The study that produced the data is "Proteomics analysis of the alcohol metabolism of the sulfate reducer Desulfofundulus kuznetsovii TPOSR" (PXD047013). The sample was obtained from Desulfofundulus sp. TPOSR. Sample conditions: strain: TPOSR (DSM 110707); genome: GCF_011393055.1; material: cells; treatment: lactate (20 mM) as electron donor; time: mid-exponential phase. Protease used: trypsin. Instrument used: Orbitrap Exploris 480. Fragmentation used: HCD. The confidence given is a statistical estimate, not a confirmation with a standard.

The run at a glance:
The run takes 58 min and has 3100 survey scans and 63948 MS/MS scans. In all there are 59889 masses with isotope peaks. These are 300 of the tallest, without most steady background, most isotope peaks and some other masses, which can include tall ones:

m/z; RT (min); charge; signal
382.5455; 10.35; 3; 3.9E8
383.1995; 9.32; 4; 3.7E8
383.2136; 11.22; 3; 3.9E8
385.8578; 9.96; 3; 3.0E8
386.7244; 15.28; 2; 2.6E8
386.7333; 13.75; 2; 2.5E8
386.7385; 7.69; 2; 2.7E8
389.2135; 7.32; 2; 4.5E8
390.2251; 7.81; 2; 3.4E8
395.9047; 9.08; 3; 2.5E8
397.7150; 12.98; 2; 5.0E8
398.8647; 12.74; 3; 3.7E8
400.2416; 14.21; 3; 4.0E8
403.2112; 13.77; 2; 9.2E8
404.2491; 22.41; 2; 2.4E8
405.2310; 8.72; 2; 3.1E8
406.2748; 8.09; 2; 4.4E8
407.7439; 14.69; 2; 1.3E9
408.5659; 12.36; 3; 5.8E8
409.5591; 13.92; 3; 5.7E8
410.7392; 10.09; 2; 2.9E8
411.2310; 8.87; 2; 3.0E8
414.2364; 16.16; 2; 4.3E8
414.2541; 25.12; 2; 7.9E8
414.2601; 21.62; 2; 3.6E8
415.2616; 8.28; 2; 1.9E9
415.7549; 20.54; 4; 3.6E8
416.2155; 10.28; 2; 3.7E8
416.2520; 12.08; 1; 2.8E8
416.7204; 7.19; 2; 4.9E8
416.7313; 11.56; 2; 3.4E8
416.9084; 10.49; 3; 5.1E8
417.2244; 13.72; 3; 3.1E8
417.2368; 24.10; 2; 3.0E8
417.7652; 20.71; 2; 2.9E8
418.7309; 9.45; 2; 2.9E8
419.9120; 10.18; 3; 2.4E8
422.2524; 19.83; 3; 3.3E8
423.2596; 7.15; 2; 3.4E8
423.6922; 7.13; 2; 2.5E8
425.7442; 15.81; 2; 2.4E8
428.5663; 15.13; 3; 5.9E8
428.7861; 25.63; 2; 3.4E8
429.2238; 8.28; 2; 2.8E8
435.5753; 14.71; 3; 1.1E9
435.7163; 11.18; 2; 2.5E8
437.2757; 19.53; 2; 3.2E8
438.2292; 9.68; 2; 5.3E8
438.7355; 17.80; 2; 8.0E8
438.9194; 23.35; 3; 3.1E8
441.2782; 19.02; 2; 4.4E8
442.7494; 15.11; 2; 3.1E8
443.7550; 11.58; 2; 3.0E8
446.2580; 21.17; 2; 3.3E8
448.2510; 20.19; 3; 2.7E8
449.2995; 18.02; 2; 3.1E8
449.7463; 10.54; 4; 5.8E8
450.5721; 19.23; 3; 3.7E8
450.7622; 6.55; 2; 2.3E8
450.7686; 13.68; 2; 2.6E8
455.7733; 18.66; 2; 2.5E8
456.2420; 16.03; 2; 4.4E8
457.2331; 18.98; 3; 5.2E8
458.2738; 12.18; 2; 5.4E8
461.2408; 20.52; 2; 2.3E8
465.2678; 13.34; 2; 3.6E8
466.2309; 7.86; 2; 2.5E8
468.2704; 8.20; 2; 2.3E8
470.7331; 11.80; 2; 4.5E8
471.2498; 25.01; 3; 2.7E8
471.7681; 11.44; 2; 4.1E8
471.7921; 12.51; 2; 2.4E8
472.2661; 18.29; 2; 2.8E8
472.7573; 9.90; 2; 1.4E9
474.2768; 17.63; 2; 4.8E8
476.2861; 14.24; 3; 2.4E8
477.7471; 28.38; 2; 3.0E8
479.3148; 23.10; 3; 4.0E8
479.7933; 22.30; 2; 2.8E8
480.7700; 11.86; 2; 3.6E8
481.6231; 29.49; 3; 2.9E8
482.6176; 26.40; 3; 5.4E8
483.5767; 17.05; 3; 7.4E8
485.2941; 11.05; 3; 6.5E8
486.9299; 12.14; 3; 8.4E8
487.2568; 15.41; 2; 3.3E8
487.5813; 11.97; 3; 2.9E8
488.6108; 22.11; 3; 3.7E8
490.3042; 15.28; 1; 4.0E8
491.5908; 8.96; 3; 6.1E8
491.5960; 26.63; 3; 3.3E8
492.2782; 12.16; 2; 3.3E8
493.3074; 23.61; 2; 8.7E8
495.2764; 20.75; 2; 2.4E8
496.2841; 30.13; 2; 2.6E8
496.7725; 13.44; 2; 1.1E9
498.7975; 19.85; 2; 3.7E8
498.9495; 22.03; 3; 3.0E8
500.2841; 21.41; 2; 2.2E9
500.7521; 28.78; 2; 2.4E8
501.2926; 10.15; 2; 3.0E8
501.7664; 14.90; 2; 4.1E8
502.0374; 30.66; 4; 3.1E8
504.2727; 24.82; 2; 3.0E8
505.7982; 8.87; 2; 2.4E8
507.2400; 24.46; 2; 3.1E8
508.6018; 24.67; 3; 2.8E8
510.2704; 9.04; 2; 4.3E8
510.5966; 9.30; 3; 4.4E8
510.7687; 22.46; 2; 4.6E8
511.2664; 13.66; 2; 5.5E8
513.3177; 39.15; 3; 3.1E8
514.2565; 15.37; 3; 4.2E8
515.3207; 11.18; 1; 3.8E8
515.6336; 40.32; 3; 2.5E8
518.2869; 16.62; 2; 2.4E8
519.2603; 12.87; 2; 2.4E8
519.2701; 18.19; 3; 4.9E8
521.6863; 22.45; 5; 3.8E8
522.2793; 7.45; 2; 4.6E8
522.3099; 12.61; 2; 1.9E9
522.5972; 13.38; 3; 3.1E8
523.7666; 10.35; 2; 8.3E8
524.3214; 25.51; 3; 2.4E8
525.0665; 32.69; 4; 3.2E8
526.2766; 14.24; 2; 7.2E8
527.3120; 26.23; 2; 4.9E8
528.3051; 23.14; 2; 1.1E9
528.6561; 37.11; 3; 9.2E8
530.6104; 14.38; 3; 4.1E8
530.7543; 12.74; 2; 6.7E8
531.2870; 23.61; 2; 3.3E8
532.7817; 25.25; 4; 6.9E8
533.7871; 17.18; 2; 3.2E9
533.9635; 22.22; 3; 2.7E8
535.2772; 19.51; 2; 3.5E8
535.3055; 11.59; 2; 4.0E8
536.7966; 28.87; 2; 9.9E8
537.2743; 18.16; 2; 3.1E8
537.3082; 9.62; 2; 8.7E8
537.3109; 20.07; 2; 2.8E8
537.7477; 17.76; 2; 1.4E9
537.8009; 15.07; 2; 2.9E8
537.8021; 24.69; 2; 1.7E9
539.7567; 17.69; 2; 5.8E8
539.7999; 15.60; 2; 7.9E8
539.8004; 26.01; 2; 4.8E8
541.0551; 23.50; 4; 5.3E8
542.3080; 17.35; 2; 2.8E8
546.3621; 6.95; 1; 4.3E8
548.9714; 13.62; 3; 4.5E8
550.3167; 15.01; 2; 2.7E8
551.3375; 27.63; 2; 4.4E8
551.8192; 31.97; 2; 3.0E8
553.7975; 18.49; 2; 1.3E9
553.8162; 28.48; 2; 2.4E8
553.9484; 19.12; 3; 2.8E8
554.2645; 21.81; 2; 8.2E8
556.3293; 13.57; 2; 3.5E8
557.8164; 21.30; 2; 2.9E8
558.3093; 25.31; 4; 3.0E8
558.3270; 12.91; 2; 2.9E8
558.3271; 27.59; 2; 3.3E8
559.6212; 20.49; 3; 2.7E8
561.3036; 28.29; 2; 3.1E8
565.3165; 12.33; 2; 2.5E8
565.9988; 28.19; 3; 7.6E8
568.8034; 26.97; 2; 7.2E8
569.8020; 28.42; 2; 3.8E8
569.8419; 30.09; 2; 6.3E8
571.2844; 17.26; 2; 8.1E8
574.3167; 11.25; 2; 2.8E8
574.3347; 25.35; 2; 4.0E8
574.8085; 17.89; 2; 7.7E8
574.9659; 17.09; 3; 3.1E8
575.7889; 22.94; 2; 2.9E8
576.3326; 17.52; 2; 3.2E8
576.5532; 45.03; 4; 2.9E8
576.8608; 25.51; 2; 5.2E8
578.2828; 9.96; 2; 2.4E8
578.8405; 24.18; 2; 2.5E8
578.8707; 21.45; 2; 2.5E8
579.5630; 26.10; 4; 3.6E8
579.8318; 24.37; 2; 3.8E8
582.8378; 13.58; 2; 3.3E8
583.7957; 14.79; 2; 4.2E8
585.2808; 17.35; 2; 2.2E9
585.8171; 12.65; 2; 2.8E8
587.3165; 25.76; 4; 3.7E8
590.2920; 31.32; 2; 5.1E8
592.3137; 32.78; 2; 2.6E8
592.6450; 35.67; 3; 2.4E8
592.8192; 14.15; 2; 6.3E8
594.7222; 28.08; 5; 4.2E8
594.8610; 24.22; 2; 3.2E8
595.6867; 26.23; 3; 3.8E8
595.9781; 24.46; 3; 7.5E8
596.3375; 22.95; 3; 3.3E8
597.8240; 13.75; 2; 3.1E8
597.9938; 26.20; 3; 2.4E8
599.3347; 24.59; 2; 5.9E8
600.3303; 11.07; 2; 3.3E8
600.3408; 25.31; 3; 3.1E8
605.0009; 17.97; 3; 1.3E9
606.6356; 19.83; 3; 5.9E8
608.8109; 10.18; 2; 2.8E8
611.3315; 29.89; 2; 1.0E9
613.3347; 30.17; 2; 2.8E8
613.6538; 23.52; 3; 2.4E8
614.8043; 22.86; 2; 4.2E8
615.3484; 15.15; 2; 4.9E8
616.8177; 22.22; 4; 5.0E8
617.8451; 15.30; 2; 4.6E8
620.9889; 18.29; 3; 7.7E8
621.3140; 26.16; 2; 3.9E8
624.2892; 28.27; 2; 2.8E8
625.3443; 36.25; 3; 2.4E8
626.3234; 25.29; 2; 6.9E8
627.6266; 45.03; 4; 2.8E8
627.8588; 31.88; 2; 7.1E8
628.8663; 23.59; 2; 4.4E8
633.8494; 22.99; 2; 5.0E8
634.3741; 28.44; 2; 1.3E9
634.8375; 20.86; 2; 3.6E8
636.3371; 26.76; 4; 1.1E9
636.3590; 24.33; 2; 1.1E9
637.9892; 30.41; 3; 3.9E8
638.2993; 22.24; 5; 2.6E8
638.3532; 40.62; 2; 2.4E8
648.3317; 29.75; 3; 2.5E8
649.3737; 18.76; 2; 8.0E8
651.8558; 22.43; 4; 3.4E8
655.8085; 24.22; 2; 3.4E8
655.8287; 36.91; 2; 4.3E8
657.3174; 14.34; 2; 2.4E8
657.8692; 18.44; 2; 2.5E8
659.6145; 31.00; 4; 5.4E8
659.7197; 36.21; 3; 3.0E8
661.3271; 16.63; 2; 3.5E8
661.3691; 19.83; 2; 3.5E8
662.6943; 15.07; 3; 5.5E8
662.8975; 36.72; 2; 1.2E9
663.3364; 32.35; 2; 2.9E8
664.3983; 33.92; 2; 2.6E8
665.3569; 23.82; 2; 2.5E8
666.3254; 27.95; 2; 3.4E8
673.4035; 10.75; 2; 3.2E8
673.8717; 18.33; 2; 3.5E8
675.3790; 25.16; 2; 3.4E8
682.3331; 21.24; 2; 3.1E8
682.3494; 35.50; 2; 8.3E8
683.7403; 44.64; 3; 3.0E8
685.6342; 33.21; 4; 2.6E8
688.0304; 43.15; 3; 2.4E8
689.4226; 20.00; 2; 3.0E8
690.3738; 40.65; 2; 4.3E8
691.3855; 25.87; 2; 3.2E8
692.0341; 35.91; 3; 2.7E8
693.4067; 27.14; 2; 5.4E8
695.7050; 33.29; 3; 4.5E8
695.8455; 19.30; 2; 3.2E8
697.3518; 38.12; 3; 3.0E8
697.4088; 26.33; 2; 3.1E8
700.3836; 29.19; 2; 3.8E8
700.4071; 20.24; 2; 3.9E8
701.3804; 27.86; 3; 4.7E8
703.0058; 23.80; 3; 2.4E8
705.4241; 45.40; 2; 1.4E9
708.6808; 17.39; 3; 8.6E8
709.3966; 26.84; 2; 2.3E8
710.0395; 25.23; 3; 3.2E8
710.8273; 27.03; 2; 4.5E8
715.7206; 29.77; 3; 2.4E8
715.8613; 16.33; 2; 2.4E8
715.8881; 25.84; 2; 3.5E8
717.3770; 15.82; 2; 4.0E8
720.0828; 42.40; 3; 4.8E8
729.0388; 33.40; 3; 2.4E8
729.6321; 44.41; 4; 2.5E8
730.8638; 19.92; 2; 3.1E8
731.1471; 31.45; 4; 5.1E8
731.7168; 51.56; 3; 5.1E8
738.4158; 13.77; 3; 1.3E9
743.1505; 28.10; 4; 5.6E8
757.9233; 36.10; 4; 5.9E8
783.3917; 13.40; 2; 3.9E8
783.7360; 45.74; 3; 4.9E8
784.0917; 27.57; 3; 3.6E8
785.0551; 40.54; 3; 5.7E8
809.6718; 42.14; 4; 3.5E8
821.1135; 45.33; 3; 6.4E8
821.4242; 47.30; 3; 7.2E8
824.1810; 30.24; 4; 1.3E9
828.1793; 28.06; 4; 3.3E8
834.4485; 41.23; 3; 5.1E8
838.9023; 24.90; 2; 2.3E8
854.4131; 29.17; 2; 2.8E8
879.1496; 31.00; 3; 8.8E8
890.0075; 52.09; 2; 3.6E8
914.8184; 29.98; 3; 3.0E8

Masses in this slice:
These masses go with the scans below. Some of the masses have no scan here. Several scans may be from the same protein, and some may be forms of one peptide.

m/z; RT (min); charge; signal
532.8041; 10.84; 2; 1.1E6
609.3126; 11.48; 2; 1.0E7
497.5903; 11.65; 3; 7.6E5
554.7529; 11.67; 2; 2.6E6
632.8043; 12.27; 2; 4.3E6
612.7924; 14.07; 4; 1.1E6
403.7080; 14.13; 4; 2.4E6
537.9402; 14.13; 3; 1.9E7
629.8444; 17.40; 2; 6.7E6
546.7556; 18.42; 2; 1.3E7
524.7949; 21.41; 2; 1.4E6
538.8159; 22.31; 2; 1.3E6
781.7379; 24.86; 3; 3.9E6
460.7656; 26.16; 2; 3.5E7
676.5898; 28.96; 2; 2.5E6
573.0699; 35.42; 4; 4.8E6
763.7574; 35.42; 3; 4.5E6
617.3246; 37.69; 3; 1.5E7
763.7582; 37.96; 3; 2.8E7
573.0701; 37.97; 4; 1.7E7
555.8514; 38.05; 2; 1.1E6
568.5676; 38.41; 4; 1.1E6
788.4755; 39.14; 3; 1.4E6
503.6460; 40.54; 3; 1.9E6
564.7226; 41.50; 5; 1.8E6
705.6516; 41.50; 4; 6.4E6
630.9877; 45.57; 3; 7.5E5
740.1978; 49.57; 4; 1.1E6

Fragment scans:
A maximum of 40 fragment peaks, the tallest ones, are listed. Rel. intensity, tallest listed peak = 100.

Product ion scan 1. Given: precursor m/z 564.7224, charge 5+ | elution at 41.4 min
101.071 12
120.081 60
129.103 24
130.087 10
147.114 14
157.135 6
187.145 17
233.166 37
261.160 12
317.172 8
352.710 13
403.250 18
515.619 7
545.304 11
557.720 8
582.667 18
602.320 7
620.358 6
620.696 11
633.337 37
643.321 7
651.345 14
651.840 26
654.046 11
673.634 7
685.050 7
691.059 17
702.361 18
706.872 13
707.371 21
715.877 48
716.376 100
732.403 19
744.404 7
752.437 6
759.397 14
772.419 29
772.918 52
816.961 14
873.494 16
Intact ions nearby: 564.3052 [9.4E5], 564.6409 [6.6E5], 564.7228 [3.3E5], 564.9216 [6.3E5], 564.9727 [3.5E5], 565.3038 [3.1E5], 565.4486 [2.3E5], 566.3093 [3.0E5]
Fragment ions:
m/z 147.114: y1
m/z 403.250: y8(2+)
m/z 752.437: y14(2+)
m/z 816.961: y15(2+)
m/z 873.494: y16(2+)
m/z 582.667: y16(3+)
m/z 620.358: y17(3+)
m/z 654.046: y18(3+)
m/z 633.337: b5
m/z 317.172: b5(2+)
m/z 732.403: b6
m/z 772.419: b13(2+)
m/z 129.103: y1-H2O
m/z 130.087: y1-NH3
m/z 157.135: a2
m/z 101.071: Q immonium
m/z 120.081: F immonium
m/z 620.696: y17(3+)+i
m/z 772.918: b13(2+)+i
Putative IDs:
1. LARYEVQTLLEQVKDLDGAKFLAAK (prob. 0.90)
From: Alanine--tRNA ligase (alaS, A0A1M6ID53, Desulfofundulus thermosubterraneus)

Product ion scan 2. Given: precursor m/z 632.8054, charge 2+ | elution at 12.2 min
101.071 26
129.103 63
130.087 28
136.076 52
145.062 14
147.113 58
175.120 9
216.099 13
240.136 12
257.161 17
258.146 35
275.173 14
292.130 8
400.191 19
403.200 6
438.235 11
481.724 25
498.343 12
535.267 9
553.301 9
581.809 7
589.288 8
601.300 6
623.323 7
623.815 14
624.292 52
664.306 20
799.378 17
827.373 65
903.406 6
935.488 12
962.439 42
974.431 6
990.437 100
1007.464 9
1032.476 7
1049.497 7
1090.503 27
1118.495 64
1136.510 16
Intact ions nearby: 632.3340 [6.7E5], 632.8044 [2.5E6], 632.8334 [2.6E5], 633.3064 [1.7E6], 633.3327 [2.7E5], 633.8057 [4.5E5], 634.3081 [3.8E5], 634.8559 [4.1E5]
Fragment ions:
m/z 147.113: y1
m/z 275.173: y2
m/z 438.235: y3
m/z 601.300: y4
m/z 589.288: y9(2+)
m/z 145.062: b2
m/z 216.099: b3
m/z 535.267: b5
m/z 664.306: b6
m/z 827.373: b7
m/z 990.437: b8
m/z 1118.495: b9
m/z 129.103: y1-H2O
m/z 130.087: y1-NH3
m/z 257.161: y2-H2O
m/z 258.146: y2-NH3
m/z 1032.476: y7-NH3
m/z 799.378: a7
m/z 962.439: a8
m/z 1090.503: a9
m/z 624.292: prec-NH3(2+)
m/z 292.130: internal-YQ
m/z 101.071: Q immonium
m/z 136.076: Y immonium
Putative IDs:
1. SGAYREYYQK (prob. 0.99)
From: dTDP-glucose 4,6-dehydratase (SAMN02745219_01296, A0A1M6EVK8, Desulfofundulus thermosubterraneus)

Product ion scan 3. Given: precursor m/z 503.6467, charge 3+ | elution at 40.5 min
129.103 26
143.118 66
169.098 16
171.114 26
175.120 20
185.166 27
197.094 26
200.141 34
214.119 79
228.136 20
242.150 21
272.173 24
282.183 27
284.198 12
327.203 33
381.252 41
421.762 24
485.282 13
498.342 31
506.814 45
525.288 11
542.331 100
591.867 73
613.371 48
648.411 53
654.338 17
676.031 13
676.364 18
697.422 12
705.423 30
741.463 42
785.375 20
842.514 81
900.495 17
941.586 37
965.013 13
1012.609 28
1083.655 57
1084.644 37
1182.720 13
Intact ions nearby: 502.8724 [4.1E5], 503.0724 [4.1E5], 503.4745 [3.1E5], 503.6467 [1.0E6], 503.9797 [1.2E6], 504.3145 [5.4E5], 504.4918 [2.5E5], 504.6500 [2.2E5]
Fragment ions:
m/z 175.120: y1
m/z 272.173: y2
m/z 498.342: y4
m/z 613.371: y5
m/z 741.463: y6
m/z 842.514: y7
m/z 421.762: y7(2+)
m/z 941.586: y8
m/z 1012.609: y9
m/z 506.814: y9(2+)
m/z 1083.655: y10
m/z 542.331: y10(2+)
m/z 1182.720: y11
m/z 591.867: y11(2+)
m/z 648.411: y12(2+)
m/z 705.423: y13(2+)
m/z 214.119: b2
m/z 327.203: b3
m/z 197.094: b2-NH3
m/z 200.141: internal-NL-CO
m/z 228.136: internal-NL
m/z 242.150: internal-VAA
Putative IDs:
1. VNLVAAVTKDLLPR (prob. 0.99)
From: Alanine--tRNA ligase (alaS, A0A1M6ID53, Desulfofundulus thermosubterraneus)
Another precursor seems to contribute: IGLDSPEAVRKGFIEIMENVHR (5+, m/z 502.87): b2 171.114, b3 284.198, y4 525.288, y5 654.338, y6 785.375

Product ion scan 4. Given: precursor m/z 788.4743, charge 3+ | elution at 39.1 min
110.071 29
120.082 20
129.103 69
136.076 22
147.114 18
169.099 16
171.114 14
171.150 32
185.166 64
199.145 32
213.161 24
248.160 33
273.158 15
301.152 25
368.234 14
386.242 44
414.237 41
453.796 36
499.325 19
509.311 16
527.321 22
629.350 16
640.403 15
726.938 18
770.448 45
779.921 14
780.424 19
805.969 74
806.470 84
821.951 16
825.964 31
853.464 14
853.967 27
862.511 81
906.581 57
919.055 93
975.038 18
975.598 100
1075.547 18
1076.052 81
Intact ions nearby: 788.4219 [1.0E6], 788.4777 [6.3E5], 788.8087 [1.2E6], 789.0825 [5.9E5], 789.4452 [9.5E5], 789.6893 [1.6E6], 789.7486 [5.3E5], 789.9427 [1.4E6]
Fragment ions:
m/z 147.114: y1
m/z 248.160: y2
m/z 726.938: y14(2+)
m/z 770.448: y15(2+)
m/z 805.969: y16(2+)
m/z 862.511: y17(2+)
m/z 919.055: y18(2+)
m/z 975.598: y19(2+)
m/z 171.114: b2
m/z 414.237: b5
m/z 527.321: b6
m/z 640.403: b7
m/z 129.103: y1-H2O
m/z 509.311: b6-H2O
m/z 386.242: a5
m/z 499.325: a6
m/z 185.166: internal-VI-CO
m/z 213.161: internal-VI
m/z 301.152: internal-GSGV
m/z 806.470: y16(2+)+i
Putative IDs:
1. LGSGVILLASPVGERVNLVAAVTK (prob. 0.90)
From: Alanine--tRNA ligase (alaS, A0A1M6ID53, Desulfofundulus thermosubterraneus)

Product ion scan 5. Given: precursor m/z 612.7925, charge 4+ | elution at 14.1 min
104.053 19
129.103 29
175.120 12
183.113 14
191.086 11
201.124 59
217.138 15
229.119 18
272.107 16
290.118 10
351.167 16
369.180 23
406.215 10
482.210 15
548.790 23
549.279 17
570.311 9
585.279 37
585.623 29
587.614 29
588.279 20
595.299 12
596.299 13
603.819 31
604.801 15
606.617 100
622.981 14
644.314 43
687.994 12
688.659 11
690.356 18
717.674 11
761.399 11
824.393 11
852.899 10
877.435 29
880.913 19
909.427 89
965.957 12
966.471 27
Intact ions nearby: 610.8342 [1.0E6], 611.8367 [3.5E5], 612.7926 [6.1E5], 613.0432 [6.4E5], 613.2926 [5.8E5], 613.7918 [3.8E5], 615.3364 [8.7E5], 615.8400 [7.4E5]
Fragment ions:
m/z 175.120: y1
m/z 690.356: y7
m/z 761.399: y8
m/z 880.913: y19(2+)
m/z 587.614: y19(3+)
m/z 909.427: y20(2+)
m/z 606.617: y20(3+)
m/z 965.957: y21(2+)
m/z 644.314: y21(3+)
m/z 687.994: y22(3+)
m/z 229.119: b2
m/z 369.180: b4-H2O
m/z 604.801: b14-H2O(2+)
m/z 201.124: a2
m/z 272.107: internal-ASM-H2O
m/z 290.118: internal-ASM
m/z 104.053: M immonium
Putative IDs:
1. EVASMLGGGGGGRPDM[Oxidation]AQAGGKDASR (prob. 0.90)
From: Alanine--tRNA ligase (alaS, A0A1M6ID53, Desulfofundulus thermosubterraneus)

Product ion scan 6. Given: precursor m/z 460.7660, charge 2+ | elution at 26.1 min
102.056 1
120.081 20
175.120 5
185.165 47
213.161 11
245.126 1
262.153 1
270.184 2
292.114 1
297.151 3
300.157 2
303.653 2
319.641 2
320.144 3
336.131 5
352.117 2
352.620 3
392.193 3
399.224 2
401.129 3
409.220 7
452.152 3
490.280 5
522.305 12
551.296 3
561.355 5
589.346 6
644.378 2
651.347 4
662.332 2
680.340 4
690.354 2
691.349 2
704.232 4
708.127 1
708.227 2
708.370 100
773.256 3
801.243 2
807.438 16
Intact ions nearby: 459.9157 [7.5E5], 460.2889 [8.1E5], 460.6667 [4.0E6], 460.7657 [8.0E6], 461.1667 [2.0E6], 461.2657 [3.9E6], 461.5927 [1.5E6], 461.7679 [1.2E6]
Fragment ions:
m/z 175.120: y1
m/z 262.153: y2
m/z 409.220: y3
m/z 522.305: y4
m/z 651.347: y5
m/z 708.370: y6
m/z 807.438: y7
m/z 213.161: b2
m/z 270.184: b3
m/z 399.224: b4
m/z 245.126: y2-NH3
m/z 392.193: y3-NH3
m/z 690.354: y6-H2O
m/z 691.349: y6-NH3
m/z 185.165: a2
m/z 300.157: internal-GEI
m/z 102.056: E immonium
m/z 120.081: F immonium
Putative IDs:
1. LVGEIFSR (prob. 0.99)
From: dTDP-glucose 4,6-dehydratase (SAMN02745219_01296, A0A1M6EVK8, Desulfofundulus thermosubterraneus)
Another precursor seems to contribute: RIYGVLETQFR (3+, m/z 461.26): b4 490.280, y4 551.296, b5 589.346, y5 680.340

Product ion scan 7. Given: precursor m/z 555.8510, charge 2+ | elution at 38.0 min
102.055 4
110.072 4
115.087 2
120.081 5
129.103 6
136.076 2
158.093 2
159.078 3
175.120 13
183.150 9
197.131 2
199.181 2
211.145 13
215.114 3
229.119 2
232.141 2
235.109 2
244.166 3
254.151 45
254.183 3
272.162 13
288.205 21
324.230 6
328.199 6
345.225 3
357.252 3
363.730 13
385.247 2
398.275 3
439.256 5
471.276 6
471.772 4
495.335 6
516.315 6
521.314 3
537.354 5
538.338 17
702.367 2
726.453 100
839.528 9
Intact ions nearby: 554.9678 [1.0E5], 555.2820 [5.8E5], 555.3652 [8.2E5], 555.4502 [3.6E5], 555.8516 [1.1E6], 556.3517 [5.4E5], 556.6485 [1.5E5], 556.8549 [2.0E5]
Fragment ions:
m/z 175.120: y1
m/z 363.730: y6(2+)
m/z 385.247: b4
m/z 839.528: b8
m/z 158.093: y1-NH3
m/z 199.181: a2
m/z 357.252: a4
m/z 254.151: internal-LSA-H2O
m/z 272.162: internal-LSA
m/z 439.256: internal-EVIP
m/z 102.055: E immonium
Putative IDs:
1. LLSALEVIPR (prob. 0.90)
From: Hydantoinase B/oxoprolinase family protein (GFC01_05755, A0A6N7IP60, Desulfofundulus thermobenzoicus)

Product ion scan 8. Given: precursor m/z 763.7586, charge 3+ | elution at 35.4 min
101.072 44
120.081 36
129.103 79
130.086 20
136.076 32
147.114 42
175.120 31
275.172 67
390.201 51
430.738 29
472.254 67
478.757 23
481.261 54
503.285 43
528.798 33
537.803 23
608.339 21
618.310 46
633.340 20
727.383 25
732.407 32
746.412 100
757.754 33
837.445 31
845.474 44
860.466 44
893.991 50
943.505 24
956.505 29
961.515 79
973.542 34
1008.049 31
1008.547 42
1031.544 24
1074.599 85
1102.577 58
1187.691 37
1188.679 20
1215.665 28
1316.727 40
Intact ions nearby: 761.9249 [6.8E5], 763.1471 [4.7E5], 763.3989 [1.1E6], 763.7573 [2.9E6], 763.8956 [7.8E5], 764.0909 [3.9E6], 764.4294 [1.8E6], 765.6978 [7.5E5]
Compared with scan 1, the neutral mass is about 530.32 Da lighter. The peaks in common include scan 1's b5, b6 and y1. Moved by the same mass, divided by the ion's charge: scan 1's y16(2+) to 608.339 (y11(2+) here).
Fragment ions:
m/z 147.114: y1
m/z 275.172: y3
m/z 390.201: y4
m/z 503.285: y5
m/z 618.310: y6
m/z 746.412: y7
m/z 845.474: y8
m/z 973.542: y9
m/z 1102.577: y10
m/z 1215.665: y11
m/z 608.339: y11(2+)
m/z 633.340: b5
m/z 732.407: b6
m/z 860.466: b7
m/z 430.738: b7(2+)
m/z 961.515: b8
m/z 481.261: b8(2+)
m/z 1074.599: b9
m/z 537.803: b9(2+)
m/z 1187.691: b10
m/z 1316.727: b11
m/z 893.991: b15(2+)
m/z 1008.049: b17(2+)
m/z 129.103: y1-H2O
m/z 130.086: y1-NH3
m/z 956.505: y9-NH3
m/z 478.757: y9-NH3(2+)
m/z 943.505: b8-H2O
m/z 472.254: b8-H2O(2+)
m/z 528.798: b9-H2O(2+)
m/z 757.754: prec-H2O(3+)
m/z 101.072: Q immonium
m/z 136.076: Y immonium
m/z 1008.547: b17(2+)+i
Putative IDs:
1. LARYEVQTLLEQVKDLDGAK (prob. 0.99)
From: Alanine--tRNA ligase (alaS, A0A1M6ID53, Desulfofundulus thermosubterraneus)

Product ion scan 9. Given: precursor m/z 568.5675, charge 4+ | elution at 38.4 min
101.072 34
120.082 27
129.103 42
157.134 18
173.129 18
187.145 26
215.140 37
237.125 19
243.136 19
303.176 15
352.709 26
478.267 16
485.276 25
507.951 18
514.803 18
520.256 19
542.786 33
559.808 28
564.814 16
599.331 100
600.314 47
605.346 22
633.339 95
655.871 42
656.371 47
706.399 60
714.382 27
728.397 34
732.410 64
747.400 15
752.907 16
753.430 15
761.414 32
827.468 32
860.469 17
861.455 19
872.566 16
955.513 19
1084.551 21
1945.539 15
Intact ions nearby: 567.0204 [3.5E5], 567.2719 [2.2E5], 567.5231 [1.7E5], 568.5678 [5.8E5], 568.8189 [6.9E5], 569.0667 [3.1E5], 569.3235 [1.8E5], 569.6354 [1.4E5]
Against scan 8, this peptide measures about 18.01 Da lighter. Recurring here: scan 8's b5, b6 and b7. Moved by the same mass: that scan's y5 to 485.276, y7 to 728.397, y8 to 827.468, y9 to 955.513, y10 to 1084.551.
Fragment ions:
m/z 485.276: y5
m/z 243.136: y5(2+)
m/z 600.314: y6
m/z 728.397: y7
m/z 827.468: y8
m/z 955.513: y9
m/z 478.267: y9(2+)
m/z 1084.551: y10
m/z 542.786: y10(2+)
m/z 599.331: y11(2+)
m/z 655.871: y12(2+)
m/z 706.399: y13(2+)
m/z 633.339: b5
m/z 732.410: b6
m/z 860.469: b7
m/z 129.103: y1-H2O
m/z 761.414: y14-H2O(2+)
m/z 714.382: b12-NH3(2+)
m/z 157.134: a2
m/z 605.346: a5
m/z 187.145: internal-TL-CO
m/z 215.140: internal-TL
m/z 520.256: internal-ARYE
m/z 101.072: Q immonium
m/z 656.371: y12(2+)+i
Putative IDs:
1. LARYEVQTLLEQVKDLD[Dehydrated]GAK (prob. 0.75)
2. LARYEVQTLLEQVKD[Dehydrated]LDGAK (prob. 0.05)
Positional isomers that this scan does not fully resolve.
From: Alanine--tRNA ligase (alaS, A0A1M6ID53, Desulfofundulus thermosubterraneus)

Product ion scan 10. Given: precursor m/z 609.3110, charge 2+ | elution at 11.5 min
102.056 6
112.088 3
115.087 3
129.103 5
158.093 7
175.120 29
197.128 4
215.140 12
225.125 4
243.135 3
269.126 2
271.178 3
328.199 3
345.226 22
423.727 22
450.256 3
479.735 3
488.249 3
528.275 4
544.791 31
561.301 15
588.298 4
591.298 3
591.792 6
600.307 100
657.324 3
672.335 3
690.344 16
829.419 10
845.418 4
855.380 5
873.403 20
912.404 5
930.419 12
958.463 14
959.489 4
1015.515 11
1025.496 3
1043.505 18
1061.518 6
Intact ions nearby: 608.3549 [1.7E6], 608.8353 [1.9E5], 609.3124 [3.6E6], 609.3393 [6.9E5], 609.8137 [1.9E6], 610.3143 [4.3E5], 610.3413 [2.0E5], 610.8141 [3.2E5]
Fragment ions:
m/z 175.120: y1
m/z 345.226: y3
m/z 561.301: y5
m/z 690.344: y6
m/z 423.727: y7(2+)
m/z 488.249: y8(2+)
m/z 544.791: y9(2+)
m/z 243.135: b2
m/z 528.275: b4
m/z 657.324: b5
m/z 873.403: b7
m/z 930.419: b8
m/z 1043.505: b9
m/z 158.093: y1-NH3
m/z 271.178: y2-NH3
m/z 328.199: y3-NH3
m/z 672.335: y6-H2O
m/z 829.419: y7-NH3
m/z 958.463: y8-NH3
m/z 479.735: y8-NH3(2+)
m/z 225.125: b2-H2O
m/z 855.380: b7-H2O
m/z 912.404: b8-H2O
m/z 1025.496: b9-H2O
m/z 102.056: a1
m/z 215.140: a2
m/z 1015.515: a9
m/z 600.307: prec-H2O(2+)
m/z 112.088: R-NH3 immonium
Putative IDs:
1. ELERESEGLR (prob. 0.99)
From: Alanine--tRNA ligase (alaS, A0A1M6ID53, Desulfofundulus thermosubterraneus)

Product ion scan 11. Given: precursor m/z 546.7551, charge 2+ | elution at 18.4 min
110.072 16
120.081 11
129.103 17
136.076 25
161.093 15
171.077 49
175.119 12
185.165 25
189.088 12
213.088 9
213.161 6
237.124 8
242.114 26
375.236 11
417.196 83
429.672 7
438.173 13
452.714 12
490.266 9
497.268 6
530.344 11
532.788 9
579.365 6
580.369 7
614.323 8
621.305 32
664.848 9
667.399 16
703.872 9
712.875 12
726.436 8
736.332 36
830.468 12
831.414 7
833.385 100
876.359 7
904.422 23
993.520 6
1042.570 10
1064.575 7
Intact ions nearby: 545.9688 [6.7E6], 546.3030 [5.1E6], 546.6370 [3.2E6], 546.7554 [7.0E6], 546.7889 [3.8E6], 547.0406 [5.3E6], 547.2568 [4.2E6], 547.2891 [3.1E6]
Fragment ions:
m/z 175.119: y1
m/z 375.236: y3
m/z 490.266: y4
m/z 621.305: y5
m/z 736.332: y6
m/z 833.385: y7
m/z 417.196: y7(2+)
m/z 904.422: y8
m/z 452.714: y8(2+)
m/z 189.088: b2
m/z 171.077: b2-H2O
m/z 242.114: b3-H2O
m/z 161.093: a2
m/z 213.088: internal-PD
Putative IDs:
1. TSAPDMDSLR (prob. 0.99)
From: Alanine--tRNA ligase (alaS, A0A1M6ID53, Desulfofundulus thermosubterraneus)

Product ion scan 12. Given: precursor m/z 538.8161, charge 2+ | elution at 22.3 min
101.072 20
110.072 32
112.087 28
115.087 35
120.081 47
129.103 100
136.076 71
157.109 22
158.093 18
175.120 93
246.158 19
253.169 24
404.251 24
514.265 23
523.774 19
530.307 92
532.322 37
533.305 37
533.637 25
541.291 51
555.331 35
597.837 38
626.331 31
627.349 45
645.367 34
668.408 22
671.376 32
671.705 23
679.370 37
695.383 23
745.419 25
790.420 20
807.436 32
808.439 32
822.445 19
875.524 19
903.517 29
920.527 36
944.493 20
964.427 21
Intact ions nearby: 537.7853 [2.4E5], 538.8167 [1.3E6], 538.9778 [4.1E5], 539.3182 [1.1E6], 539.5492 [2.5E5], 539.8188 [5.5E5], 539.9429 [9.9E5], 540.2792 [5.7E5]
Relative to scan 6, this peptide measures about 156.10 Da heavier. The peaks in common include that scan's y1 and y7. Shifted by that mass: scan 6's b4 to 555.331 (b5 here).
Fragment ions:
m/z 175.120: y1
m/z 807.436: y7
m/z 920.527: y8
m/z 555.331: b5
m/z 668.408: b6
m/z 157.109: y1-H2O
m/z 158.093: y1-NH3
m/z 790.420: y7-NH3
m/z 253.169: b2-NH3
m/z 530.307: prec-NH3(2+)
m/z 112.087: R-NH3 immonium
m/z 120.081: F immonium
m/z 808.439: y7+i
Putative IDs:
1. RLVGEIFSR (prob. 0.99)
From: dTDP-glucose 4,6-dehydratase (SAMN02745219_01296, A0A1M6EVK8, Desulfofundulus thermosubterraneus)

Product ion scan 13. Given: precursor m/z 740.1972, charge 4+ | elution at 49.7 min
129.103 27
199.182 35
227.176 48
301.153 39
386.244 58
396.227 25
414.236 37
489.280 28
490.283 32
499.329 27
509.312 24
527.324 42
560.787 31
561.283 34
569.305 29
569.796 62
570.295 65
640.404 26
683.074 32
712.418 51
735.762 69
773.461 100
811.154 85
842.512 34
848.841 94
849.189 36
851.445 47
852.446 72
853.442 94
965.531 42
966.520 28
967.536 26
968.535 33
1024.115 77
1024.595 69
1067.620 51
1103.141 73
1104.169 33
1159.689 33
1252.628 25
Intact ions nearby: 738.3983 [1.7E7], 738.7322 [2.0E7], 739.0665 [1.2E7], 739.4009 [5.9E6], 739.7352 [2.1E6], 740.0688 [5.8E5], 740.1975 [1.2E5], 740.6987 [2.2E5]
Compared with scan 4, the neutral mass is about 594.36 Da heavier. The peaks in common include that scan's b5, b6 and b7. Moved by the same mass, divided by the ion's charge: scan 4's y2 to 842.512 (y7 here), y14(2+) to 1024.115 (y19(2+) here), y15(2+) to 1067.620 (y20(2+) here), y16(2+) to 1103.141 (y21(2+) here), y17(2+) to 1159.689 (y22(2+) here).
Fragment ions:
m/z 842.512: y7
m/z 1024.115: y19(2+)
m/z 683.074: y19(3+)
m/z 1067.620: y20(2+)
m/z 1103.141: y21(2+)
m/z 735.762: y21(3+)
m/z 1159.689: y22(2+)
m/z 773.461: y22(3+)
m/z 811.154: y23(3+)
m/z 848.841: y24(3+)
m/z 414.236: b5
m/z 527.324: b6
m/z 640.404: b7
m/z 396.227: b5-H2O
m/z 509.312: b6-H2O
m/z 386.244: a5
m/z 199.182: internal-IL-CO
m/z 227.176: internal-IL
m/z 301.153: internal-GSGV
Putative IDs:
1. LGSGVILLASPVGERVNLVAAVTKDLLPR (prob. 0.90)
From: Alanine--tRNA ligase (alaS, A0A1M6ID53, Desulfofundulus thermosubterraneus)

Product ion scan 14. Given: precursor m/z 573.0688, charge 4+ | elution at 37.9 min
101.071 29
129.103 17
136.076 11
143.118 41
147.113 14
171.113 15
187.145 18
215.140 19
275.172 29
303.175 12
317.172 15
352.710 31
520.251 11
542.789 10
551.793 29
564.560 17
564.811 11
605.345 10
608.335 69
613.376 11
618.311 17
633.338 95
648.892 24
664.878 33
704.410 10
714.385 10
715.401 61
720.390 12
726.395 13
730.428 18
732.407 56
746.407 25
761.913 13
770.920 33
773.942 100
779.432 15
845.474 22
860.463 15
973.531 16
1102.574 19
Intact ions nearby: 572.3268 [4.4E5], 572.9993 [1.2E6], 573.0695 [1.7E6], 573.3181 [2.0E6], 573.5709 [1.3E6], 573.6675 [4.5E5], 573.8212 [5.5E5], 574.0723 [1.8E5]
Same neutral mass as scan 8, in a different charge state, but 2 min later. Recurring here: scan 8's y1, y3, y6, y7, y8, y9, y10 and y11(2+).
Fragment ions:
m/z 147.113: y1
m/z 275.172: y3
m/z 618.311: y6
m/z 746.407: y7
m/z 845.474: y8
m/z 973.531: y9
m/z 1102.574: y10
m/z 551.793: y10(2+)
m/z 608.335: y11(2+)
m/z 664.878: y12(2+)
m/z 715.401: y13(2+)
m/z 779.432: y14(2+)
m/z 633.338: b5
m/z 317.172: b5(2+)
m/z 732.407: b6
m/z 860.463: b7
m/z 129.103: y1-H2O
m/z 542.789: y10-H2O(2+)
m/z 770.920: y14-NH3(2+)
m/z 605.345: a5
m/z 704.410: a6
m/z 187.145: internal-TL-CO
m/z 215.140: internal-TL
m/z 520.251: internal-ARYE
m/z 101.071: Q immonium
m/z 136.076: Y immonium
Putative IDs:
1. LARYEVQTLLEQVKDLDGAK (prob. 0.99)
From: Alanine--tRNA ligase (alaS, A0A1M6ID53, Desulfofundulus thermosubterraneus)

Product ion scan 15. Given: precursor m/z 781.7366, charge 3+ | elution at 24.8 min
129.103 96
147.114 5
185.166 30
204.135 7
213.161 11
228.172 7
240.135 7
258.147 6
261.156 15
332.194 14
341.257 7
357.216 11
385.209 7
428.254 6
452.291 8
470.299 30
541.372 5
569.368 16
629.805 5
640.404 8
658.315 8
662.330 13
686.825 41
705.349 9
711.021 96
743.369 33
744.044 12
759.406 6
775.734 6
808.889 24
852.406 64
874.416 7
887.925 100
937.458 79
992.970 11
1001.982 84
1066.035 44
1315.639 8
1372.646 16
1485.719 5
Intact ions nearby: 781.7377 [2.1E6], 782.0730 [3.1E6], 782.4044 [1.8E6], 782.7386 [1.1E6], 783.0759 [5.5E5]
Fragment ions:
m/z 147.114: y1
m/z 204.135: y2
m/z 261.156: y3
m/z 332.194: y4
m/z 662.330: y7
m/z 874.416: y9
m/z 629.805: y14(2+)
m/z 658.315: y15(2+)
m/z 1372.646: y16
m/z 686.825: y16(2+)
m/z 1485.719: y17
m/z 743.369: y17(2+)
m/z 808.889: y18(2+)
m/z 852.406: y19(2+)
m/z 887.925: y20(2+)
m/z 937.458: y21(2+)
m/z 1001.982: y22(2+)
m/z 1066.035: y23(2+)
m/z 711.021: y23(3+)
m/z 744.044: y24(3+)
m/z 213.161: b2
m/z 341.257: b3
m/z 470.299: b4
m/z 569.368: b5
m/z 640.404: b6
m/z 129.103: y1-H2O
m/z 992.970: y22-H2O(2+)
m/z 452.291: b4-H2O
m/z 185.166: a2
m/z 541.372: a5
m/z 775.734: prec-H2O(3+)
m/z 228.172: internal-VK
m/z 240.135: internal-KE-H2O
m/z 258.147: internal-KE
m/z 357.216: internal-VKE
m/z 428.254: internal-KEVA
Putative IDs:
1. LVKEVASMLGGGGGGRPDMAQAGGK (prob. 0.99)
From: Alanine--tRNA ligase (alaS, A0A1M6ID53, Desulfofundulus thermosubterraneus)

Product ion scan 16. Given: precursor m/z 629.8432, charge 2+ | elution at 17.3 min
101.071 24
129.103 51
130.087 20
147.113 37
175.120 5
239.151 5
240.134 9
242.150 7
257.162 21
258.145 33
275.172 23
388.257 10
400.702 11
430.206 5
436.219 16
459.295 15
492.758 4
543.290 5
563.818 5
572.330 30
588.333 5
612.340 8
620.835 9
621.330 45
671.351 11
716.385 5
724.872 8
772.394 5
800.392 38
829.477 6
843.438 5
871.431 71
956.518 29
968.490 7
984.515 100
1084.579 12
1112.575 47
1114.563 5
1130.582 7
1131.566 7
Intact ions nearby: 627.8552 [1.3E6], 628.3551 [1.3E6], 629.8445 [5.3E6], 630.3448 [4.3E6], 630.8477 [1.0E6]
Fragment ions:
m/z 147.113: y1
m/z 275.172: y2
m/z 388.257: y3
m/z 459.295: y4
m/z 588.333: y5
m/z 829.477: y7
m/z 572.330: y10(2+)
m/z 430.206: b4
m/z 543.290: b5
m/z 671.351: b6
m/z 800.392: b7
m/z 400.702: b7(2+)
m/z 871.431: b8
m/z 436.219: b8(2+)
m/z 984.515: b9
m/z 492.758: b9(2+)
m/z 1112.575: b10
m/z 129.103: y1-H2O
m/z 130.087: y1-NH3
m/z 257.162: y2-H2O
m/z 258.145: y2-NH3
m/z 563.818: y10-NH3(2+)
m/z 772.394: a7
m/z 843.438: a8
m/z 956.518: a9
m/z 1084.579: a10
m/z 620.835: prec-H2O(2+)
m/z 621.330: prec-NH3(2+)
m/z 242.150: internal-LQ
m/z 101.071: Q immonium
Putative IDs:
1. DASRLQEALQK (prob. 0.99)
From: Alanine--tRNA ligase (alaS, A0A1M6ID53, Desulfofundulus thermosubterraneus)

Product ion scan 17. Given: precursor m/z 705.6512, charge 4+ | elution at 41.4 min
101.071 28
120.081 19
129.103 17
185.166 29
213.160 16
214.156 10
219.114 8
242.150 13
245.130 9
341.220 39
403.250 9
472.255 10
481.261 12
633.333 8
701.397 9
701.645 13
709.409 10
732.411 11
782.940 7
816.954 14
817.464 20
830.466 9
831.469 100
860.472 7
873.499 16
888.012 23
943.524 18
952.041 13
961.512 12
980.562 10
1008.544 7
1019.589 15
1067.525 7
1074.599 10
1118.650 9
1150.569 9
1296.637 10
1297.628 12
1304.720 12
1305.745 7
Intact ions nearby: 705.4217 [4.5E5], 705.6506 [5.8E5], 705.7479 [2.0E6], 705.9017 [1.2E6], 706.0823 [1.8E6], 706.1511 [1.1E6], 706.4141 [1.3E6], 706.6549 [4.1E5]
Same neutral mass as scan 1, at another charge and at about the same time. The peaks in common include scan 1's b5, b6, y8(2+), y15(2+) and y16(2+).
Fragment ions:
m/z 403.250: y8(2+)
m/z 816.954: y15(2+)
m/z 873.499: y16(2+)
m/z 980.562: y18(2+)
m/z 633.333: b5
m/z 732.411: b6
m/z 860.472: b7
m/z 961.512: b8
m/z 481.261: b8(2+)
m/z 1074.599: b9
m/z 129.103: y1-H2O
m/z 472.255: b8-H2O(2+)
m/z 701.397: prec-NH3(4+)
m/z 101.071: Q immonium
m/z 120.081: F immonium
m/z 701.645: prec-NH3(4+)+i
Putative IDs:
1. LARYEVQTLLEQVKDLDGAKFLAAK (prob. 0.90)
From: Alanine--tRNA ligase (alaS, A0A1M6ID53, Desulfofundulus thermosubterraneus)
Another precursor seems to contribute: VIQLPFLGEVTTTSLVNRK (3+, m/z 705.75): b2 213.160, b3 341.220, y9 1019.589, y10 1118.650, y12 1304.720

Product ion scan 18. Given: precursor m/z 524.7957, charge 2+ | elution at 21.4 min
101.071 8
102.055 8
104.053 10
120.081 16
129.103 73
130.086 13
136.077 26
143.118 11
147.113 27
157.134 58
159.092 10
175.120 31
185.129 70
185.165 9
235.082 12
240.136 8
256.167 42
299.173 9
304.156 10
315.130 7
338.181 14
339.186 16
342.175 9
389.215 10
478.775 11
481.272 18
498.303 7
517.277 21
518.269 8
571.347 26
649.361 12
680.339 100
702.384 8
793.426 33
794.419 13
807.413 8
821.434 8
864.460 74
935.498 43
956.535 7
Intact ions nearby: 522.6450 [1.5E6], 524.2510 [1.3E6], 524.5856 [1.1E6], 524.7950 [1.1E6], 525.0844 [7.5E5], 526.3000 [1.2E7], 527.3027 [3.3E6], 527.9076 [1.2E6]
Fragment ions:
m/z 175.120: y1
m/z 389.215: y3
m/z 517.277: y4
m/z 680.339: y5
m/z 793.426: y6
m/z 864.460: y7
m/z 935.498: y8
m/z 185.129: b2
m/z 256.167: b3
m/z 157.134: a2
m/z 101.071: Q immonium
m/z 136.077: Y immonium
Putative IDs:
1. IAAIYQVDR (prob. 0.99)
From: NAD(P)-dependent iron-only hydrogenase catalytic subunit (SAMN02745219_01250, A0A1M6EME0, Desulfofundulus thermosubterraneus)

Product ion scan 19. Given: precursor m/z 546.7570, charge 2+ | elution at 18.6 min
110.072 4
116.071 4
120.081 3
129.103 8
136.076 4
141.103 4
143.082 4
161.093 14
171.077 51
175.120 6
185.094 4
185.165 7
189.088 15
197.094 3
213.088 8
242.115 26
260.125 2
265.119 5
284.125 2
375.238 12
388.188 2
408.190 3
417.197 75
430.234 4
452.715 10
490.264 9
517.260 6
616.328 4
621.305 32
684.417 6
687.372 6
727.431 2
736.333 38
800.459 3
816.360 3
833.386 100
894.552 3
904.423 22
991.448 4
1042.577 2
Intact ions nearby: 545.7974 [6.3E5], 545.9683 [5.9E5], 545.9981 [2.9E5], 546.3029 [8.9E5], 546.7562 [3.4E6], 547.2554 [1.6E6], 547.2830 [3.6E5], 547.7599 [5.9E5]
Same precursor as scan 11 and at about the same time. Shared peaks include scan 11's y3, y4, y5, y6, y7, y7(2+), y8 and y8(2+).
Fragment ions:
m/z 175.120: y1
m/z 375.238: y3
m/z 490.264: y4
m/z 621.305: y5
m/z 736.333: y6
m/z 833.386: y7
m/z 417.197: y7(2+)
m/z 904.423: y8
m/z 452.715: y8(2+)
m/z 991.448: y9
m/z 189.088: b2
m/z 260.125: b3
m/z 816.360: y7-NH3
m/z 408.190: y7-H2O(2+)
m/z 171.077: b2-H2O
m/z 242.115: b3-H2O
m/z 161.093: a2
m/z 185.094: internal-PD-CO
m/z 213.088: internal-PD
m/z 284.125: internal-APD
Putative IDs:
1. TSAPDMDSLR (prob. 0.99)
From: Alanine--tRNA ligase (alaS, A0A1M6ID53, Desulfofundulus thermosubterraneus)

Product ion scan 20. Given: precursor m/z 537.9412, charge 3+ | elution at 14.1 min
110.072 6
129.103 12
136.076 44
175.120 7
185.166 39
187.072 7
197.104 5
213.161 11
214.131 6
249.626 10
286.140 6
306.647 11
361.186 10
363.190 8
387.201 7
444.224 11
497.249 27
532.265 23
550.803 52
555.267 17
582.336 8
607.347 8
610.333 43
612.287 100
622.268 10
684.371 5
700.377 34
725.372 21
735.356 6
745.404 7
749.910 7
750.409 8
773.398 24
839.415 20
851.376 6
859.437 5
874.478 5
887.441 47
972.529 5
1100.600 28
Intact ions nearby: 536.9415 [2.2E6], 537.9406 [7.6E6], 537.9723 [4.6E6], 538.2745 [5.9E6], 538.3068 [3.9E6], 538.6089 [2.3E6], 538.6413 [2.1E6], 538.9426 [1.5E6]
Fragment ions:
m/z 175.120: y1
m/z 361.186: y3
m/z 249.626: y4(2+)
m/z 555.267: y5
m/z 612.287: y6
m/z 306.647: y6(2+)
m/z 725.372: y7
m/z 363.190: y7(2+)
m/z 839.415: y8
m/z 610.333: b6
m/z 773.398: b7
m/z 387.201: b7(2+)
m/z 887.441: b8
m/z 444.224: b8(2+)
m/z 859.437: a8
m/z 532.265: prec-NH3(3+)
m/z 187.072: internal-GE
m/z 286.140: internal-GEV
m/z 110.072: H immonium
m/z 136.076: Y immonium
Putative IDs:
1. [Acetyl]-GKPGEVYNIGGHGER (prob. 0.45)
2. GK[Acetyl]PGEVYNIGGHGER (prob. 0.45)
Positional isomers that this scan does not fully resolve.
From: dTDP-glucose 4,6-dehydratase (SAMN02745219_01296, A0A1M6EVK8, Desulfofundulus thermosubterraneus)

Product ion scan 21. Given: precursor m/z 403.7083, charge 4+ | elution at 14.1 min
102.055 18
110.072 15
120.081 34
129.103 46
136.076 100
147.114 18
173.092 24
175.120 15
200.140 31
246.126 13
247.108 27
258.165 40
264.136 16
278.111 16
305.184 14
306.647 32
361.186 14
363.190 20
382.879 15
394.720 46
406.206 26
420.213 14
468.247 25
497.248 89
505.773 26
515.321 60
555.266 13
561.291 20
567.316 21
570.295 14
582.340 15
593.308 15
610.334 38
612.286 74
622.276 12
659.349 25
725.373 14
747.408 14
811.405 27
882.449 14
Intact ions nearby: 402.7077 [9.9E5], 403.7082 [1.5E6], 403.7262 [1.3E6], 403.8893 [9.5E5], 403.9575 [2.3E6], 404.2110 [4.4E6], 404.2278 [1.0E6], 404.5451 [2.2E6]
Fragment ions:
m/z 175.120: y1
m/z 361.186: y3
m/z 555.266: y5
m/z 612.286: y6
m/z 306.647: y6(2+)
m/z 725.373: y7
m/z 363.190: y7(2+)
m/z 420.213: y8(2+)
m/z 200.140: a2
m/z 102.055: E immonium
m/z 110.072: H immonium
m/z 136.076: Y immonium
Putative IDs:
1. GK[Acetyl]PGEVYNIGGHGER (prob. 0.65)
2. [Acetyl]-GKPGEVYNIGGHGER (prob. 0.15)
Positional isomers that this scan does not fully resolve.
From: dTDP-glucose 4,6-dehydratase (SAMN02745219_01296, A0A1M6EVK8, Desulfofundulus thermosubterraneus), if the peptide is right

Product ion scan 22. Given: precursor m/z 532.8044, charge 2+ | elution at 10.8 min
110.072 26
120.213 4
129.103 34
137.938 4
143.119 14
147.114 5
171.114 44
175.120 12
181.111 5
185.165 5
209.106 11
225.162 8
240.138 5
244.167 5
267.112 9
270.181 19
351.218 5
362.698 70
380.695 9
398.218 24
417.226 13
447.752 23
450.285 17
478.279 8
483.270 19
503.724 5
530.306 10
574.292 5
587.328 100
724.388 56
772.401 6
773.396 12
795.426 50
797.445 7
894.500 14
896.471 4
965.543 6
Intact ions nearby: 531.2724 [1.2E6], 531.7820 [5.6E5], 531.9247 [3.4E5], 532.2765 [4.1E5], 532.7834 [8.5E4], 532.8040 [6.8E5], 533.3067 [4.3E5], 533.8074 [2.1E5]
Fragment ions:
m/z 175.120: y1
m/z 417.226: y4
m/z 530.306: y5
m/z 587.328: y6
m/z 724.388: y7
m/z 362.698: y7(2+)
m/z 795.426: y8
m/z 398.218: y8(2+)
m/z 894.500: y9
m/z 447.752: y9(2+)
m/z 965.543: y10
m/z 483.270: y10(2+)
m/z 171.114: b2
m/z 270.181: b3
m/z 478.279: b5
m/z 143.119: a2
m/z 450.285: a5
m/z 181.111: internal-AH-CO
m/z 209.106: internal-AH
m/z 110.072: H immonium
Putative IDs:
1. VAVAHGLGNAR (prob. 0.99)
From: NAD(P)-dependent iron-only hydrogenase catalytic subunit (SAMN02745219_01250, A0A1M6EME0, Desulfofundulus thermosubterraneus)

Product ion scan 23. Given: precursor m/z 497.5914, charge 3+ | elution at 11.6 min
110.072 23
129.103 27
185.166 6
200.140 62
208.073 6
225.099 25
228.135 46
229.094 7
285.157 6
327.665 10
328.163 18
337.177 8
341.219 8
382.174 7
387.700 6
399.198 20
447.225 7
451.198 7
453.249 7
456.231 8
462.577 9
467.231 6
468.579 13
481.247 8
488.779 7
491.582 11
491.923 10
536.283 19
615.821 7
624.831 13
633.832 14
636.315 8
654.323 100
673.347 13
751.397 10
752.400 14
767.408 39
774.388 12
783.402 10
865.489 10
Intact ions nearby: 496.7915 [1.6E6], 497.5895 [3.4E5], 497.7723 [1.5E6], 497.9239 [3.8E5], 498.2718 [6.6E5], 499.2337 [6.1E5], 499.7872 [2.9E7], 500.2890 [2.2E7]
Fragment ions:
m/z 536.283: y4
m/z 673.347: y5
m/z 337.177: y5(2+)
m/z 774.388: y6
m/z 387.700: y6(2+)
m/z 456.231: y7(2+)
m/z 633.832: y10(2+)
m/z 468.579: y11(3+)
m/z 225.099: b2
m/z 467.231: b4
m/z 328.163: y5-H2O(2+)
m/z 447.225: y7-H2O(2+)
m/z 624.831: y10-H2O(2+)
m/z 491.582: prec-H2O(3+)
m/z 110.072: H immonium
Putative IDs:
1. SHELLHTHYTPR (prob. 0.99)
From: NAD(P)-dependent iron-only hydrogenase catalytic subunit (SAMN02745219_01250, A0A1M6EME0, Desulfofundulus thermosubterraneus)

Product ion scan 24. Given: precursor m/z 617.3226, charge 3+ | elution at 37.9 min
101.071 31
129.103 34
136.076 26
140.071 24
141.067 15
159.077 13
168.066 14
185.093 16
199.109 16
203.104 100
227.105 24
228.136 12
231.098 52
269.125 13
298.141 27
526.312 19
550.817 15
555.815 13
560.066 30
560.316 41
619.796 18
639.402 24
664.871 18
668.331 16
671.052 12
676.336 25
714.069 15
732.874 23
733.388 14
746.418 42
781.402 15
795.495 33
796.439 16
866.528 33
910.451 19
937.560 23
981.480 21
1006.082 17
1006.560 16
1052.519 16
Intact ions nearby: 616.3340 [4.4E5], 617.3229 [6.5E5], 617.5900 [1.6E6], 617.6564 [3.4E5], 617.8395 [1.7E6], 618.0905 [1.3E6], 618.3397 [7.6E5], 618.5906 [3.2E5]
Fragment ions:
m/z 781.402: y5
m/z 910.451: y6
m/z 981.480: y7
m/z 1052.519: y8
m/z 619.796: y10(2+)
m/z 676.336: y11(2+)
m/z 732.874: y12(2+)
m/z 159.077: b2
m/z 141.067: b2-H2O
m/z 269.125: b3-H2O
m/z 101.071: Q immonium
m/z 136.076: Y immonium
Putative IDs:
1. GTQVLLDAAAEYWKD[Methyl]R (prob. 0.65)
2. GTQVLLDAAAEYWK[Methyl]DR (prob. 0.20)
Positional isomers that this scan does not fully resolve.
From: dTDP-glucose 4,6-dehydratase (SAMN02745219_01296, A0A1M6EVK8, Desulfofundulus thermosubterraneus)

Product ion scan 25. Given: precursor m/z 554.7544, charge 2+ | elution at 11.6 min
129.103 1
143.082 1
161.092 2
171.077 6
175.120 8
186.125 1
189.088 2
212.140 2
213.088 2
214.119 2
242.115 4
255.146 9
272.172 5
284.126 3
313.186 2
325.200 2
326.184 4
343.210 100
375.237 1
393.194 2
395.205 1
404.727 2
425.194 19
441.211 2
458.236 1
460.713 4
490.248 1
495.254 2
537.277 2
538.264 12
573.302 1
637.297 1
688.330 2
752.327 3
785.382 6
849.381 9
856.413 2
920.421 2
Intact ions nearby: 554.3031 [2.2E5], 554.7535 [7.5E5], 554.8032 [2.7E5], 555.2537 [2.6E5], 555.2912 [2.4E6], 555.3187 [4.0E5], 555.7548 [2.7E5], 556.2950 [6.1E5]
Compared with scan 19, the neutral mass is about 15.99 Da heavier. The peaks in common include scan 19's b2, y1 and y3. Moved by the same mass, divided by the ion's charge: that scan's y5 to 637.297, y6 to 752.327, y7 to 849.381, y7(2+) to 425.194, y8 to 920.421.
Fragment ions:
m/z 175.120: y1
m/z 375.237: y3
m/z 637.297: y5
m/z 752.327: y6
m/z 849.381: y7
m/z 425.194: y7(2+)
m/z 920.421: y8
m/z 460.713: y8(2+)
m/z 189.088: b2
m/z 573.302: y5-CH4SO
m/z 688.330: y6-CH4SO
m/z 785.382: y7-CH4SO
m/z 393.194: y7-CH4SO(2+)
m/z 171.077: b2-H2O
m/z 242.115: b3-H2O
m/z 161.092: a2
m/z 284.126: internal-APD
Putative IDs:
1. TSAPDM[Oxidation]DSLR (prob. 0.99)
From: Alanine--tRNA ligase (alaS, A0A1M6ID53, Desulfofundulus thermosubterraneus)

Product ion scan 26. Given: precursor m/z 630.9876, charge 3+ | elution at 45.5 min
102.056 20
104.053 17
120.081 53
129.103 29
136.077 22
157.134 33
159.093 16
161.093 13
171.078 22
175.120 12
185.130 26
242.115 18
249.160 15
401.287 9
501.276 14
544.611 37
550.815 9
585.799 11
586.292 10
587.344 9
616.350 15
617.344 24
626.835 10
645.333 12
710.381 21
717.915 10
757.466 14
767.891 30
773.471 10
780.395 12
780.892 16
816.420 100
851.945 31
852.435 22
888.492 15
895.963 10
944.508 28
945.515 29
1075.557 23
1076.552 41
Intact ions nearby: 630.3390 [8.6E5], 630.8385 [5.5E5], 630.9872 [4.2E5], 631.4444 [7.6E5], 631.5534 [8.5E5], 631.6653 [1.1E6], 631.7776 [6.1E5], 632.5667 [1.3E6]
Compared with scan 19, the neutral mass is about 798.44 Da heavier. The peaks in common include scan 19's y1. Moved by the same mass, divided by the ion's charge: scan 19's y7(2+) to 816.420 (y14(2+) here), y8(2+) to 851.945 (y15(2+) here).
Fragment ions:
m/z 175.120: y1
m/z 401.287: y3
m/z 587.344: y10(2+)
m/z 710.381: y12(2+)
m/z 767.891: y13(2+)
m/z 816.420: y14(2+)
m/z 544.611: y14(3+)
m/z 851.945: y15(2+)
m/z 171.078: b2-H2O
m/z 242.115: b3-H2O
m/z 161.093: a2
m/z 104.053: M immonium
Putative IDs:
1. TSAPDMDSLRAMVDLLR (prob. 0.90)
From: Alanine--tRNA ligase (alaS, A0A1M6ID53, Desulfofundulus thermosubterraneus)

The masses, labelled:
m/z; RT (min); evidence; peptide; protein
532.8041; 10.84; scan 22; VAVAHGLGNAR; NAD(P)-dependent iron-only hydrogenase catalytic subunit (A0A1M6EME0)
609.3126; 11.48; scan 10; ELERESEGLR; alaS
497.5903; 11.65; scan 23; SHELLHTHYTPR; NAD(P)-dependent iron-only hydrogenase catalytic subunit (A0A1M6EME0)
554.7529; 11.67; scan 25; TSAPDM[Oxidation]DSLR; alaS
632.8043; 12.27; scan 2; SGAYREYYQK; dTDP-glucose 4,6-dehydratase (A0A1M6EVK8)
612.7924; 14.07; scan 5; EVASMLGGGGGGRPDM[Oxidation]AQAGGKDASR; alaS
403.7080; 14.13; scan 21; GK[Acetyl]PGEVYNIGGHGER (uncertain); dTDP-glucose 4,6-dehydratase (A0A1M6EVK8), if the peptide is right
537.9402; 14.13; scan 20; [Acetyl]-GKPGEVYNIGGHGER (site uncertain); dTDP-glucose 4,6-dehydratase (A0A1M6EVK8)
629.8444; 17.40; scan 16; DASRLQEALQK; alaS
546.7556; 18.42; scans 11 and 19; TSAPDMDSLR; alaS
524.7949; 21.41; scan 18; IAAIYQVDR; NAD(P)-dependent iron-only hydrogenase catalytic subunit (A0A1M6EME0)
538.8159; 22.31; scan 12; RLVGEIFSR; dTDP-glucose 4,6-dehydratase (A0A1M6EVK8)
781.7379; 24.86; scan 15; LVKEVASMLGGGGGGRPDMAQAGGK; alaS
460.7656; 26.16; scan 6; LVGEIFSR; dTDP-glucose 4,6-dehydratase (A0A1M6EVK8)
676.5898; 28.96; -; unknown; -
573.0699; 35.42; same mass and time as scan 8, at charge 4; LARYEVQTLLEQVKDLDGAK; alaS
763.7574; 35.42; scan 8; LARYEVQTLLEQVKDLDGAK; alaS
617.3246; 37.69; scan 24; GTQVLLDAAAEYWKD[Methyl]R (site uncertain); dTDP-glucose 4,6-dehydratase (A0A1M6EVK8)
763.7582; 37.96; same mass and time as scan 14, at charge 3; LARYEVQTLLEQVKDLDGAK; alaS
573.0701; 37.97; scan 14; LARYEVQTLLEQVKDLDGAK; alaS
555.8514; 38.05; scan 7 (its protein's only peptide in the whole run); LLSALEVIPR; Hydantoinase B/oxoprolinase family protein (A0A6N7IP60) (rests on one peptide)
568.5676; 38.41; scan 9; LARYEVQTLLEQVKDLD[Dehydrated]GAK (site uncertain); alaS
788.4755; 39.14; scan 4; LGSGVILLASPVGERVNLVAAVTK; alaS
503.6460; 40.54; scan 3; VNLVAAVTKDLLPR; alaS
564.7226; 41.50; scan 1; LARYEVQTLLEQVKDLDGAKFLAAK; alaS
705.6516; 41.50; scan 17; LARYEVQTLLEQVKDLDGAKFLAAK; alaS
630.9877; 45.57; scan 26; TSAPDMDSLRAMVDLLR; alaS
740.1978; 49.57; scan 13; LGSGVILLASPVGERVNLVAAVTKDLLPR; alaS

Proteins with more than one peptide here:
- Scans 1, 3, 4, 5, 8, 9, 10, 11, 13, 14, 15, 16, 17, 19, 25 and 26: 11 peptides of Alanine--tRNA ligase (alaS, A0A1M6ID53, Desulfofundulus thermosubterraneus). These scans cover residues 741-750, 753-794, 797-825 and 832-867 of its 878 residues.
- Scans 2, 6, 12, 20 and 24: 5 peptides of dTDP-glucose 4,6-dehydratase (SAMN02745219_01296, A0A1M6EVK8, Desulfofundulus thermosubterraneus). These scans cover residues 64-72, 103-118, 246-260 and 335-344 of its 351 residues. Scan 21 may belong here too.
- Scans 18, 22 and 23: 3 peptides of NAD(P)-dependent iron-only hydrogenase catalytic subunit (SAMN02745219_01250, A0A1M6EME0, Desulfofundulus thermosubterraneus). These scans cover residues 469-479, 523-531 and 560-571 of its 574 residues.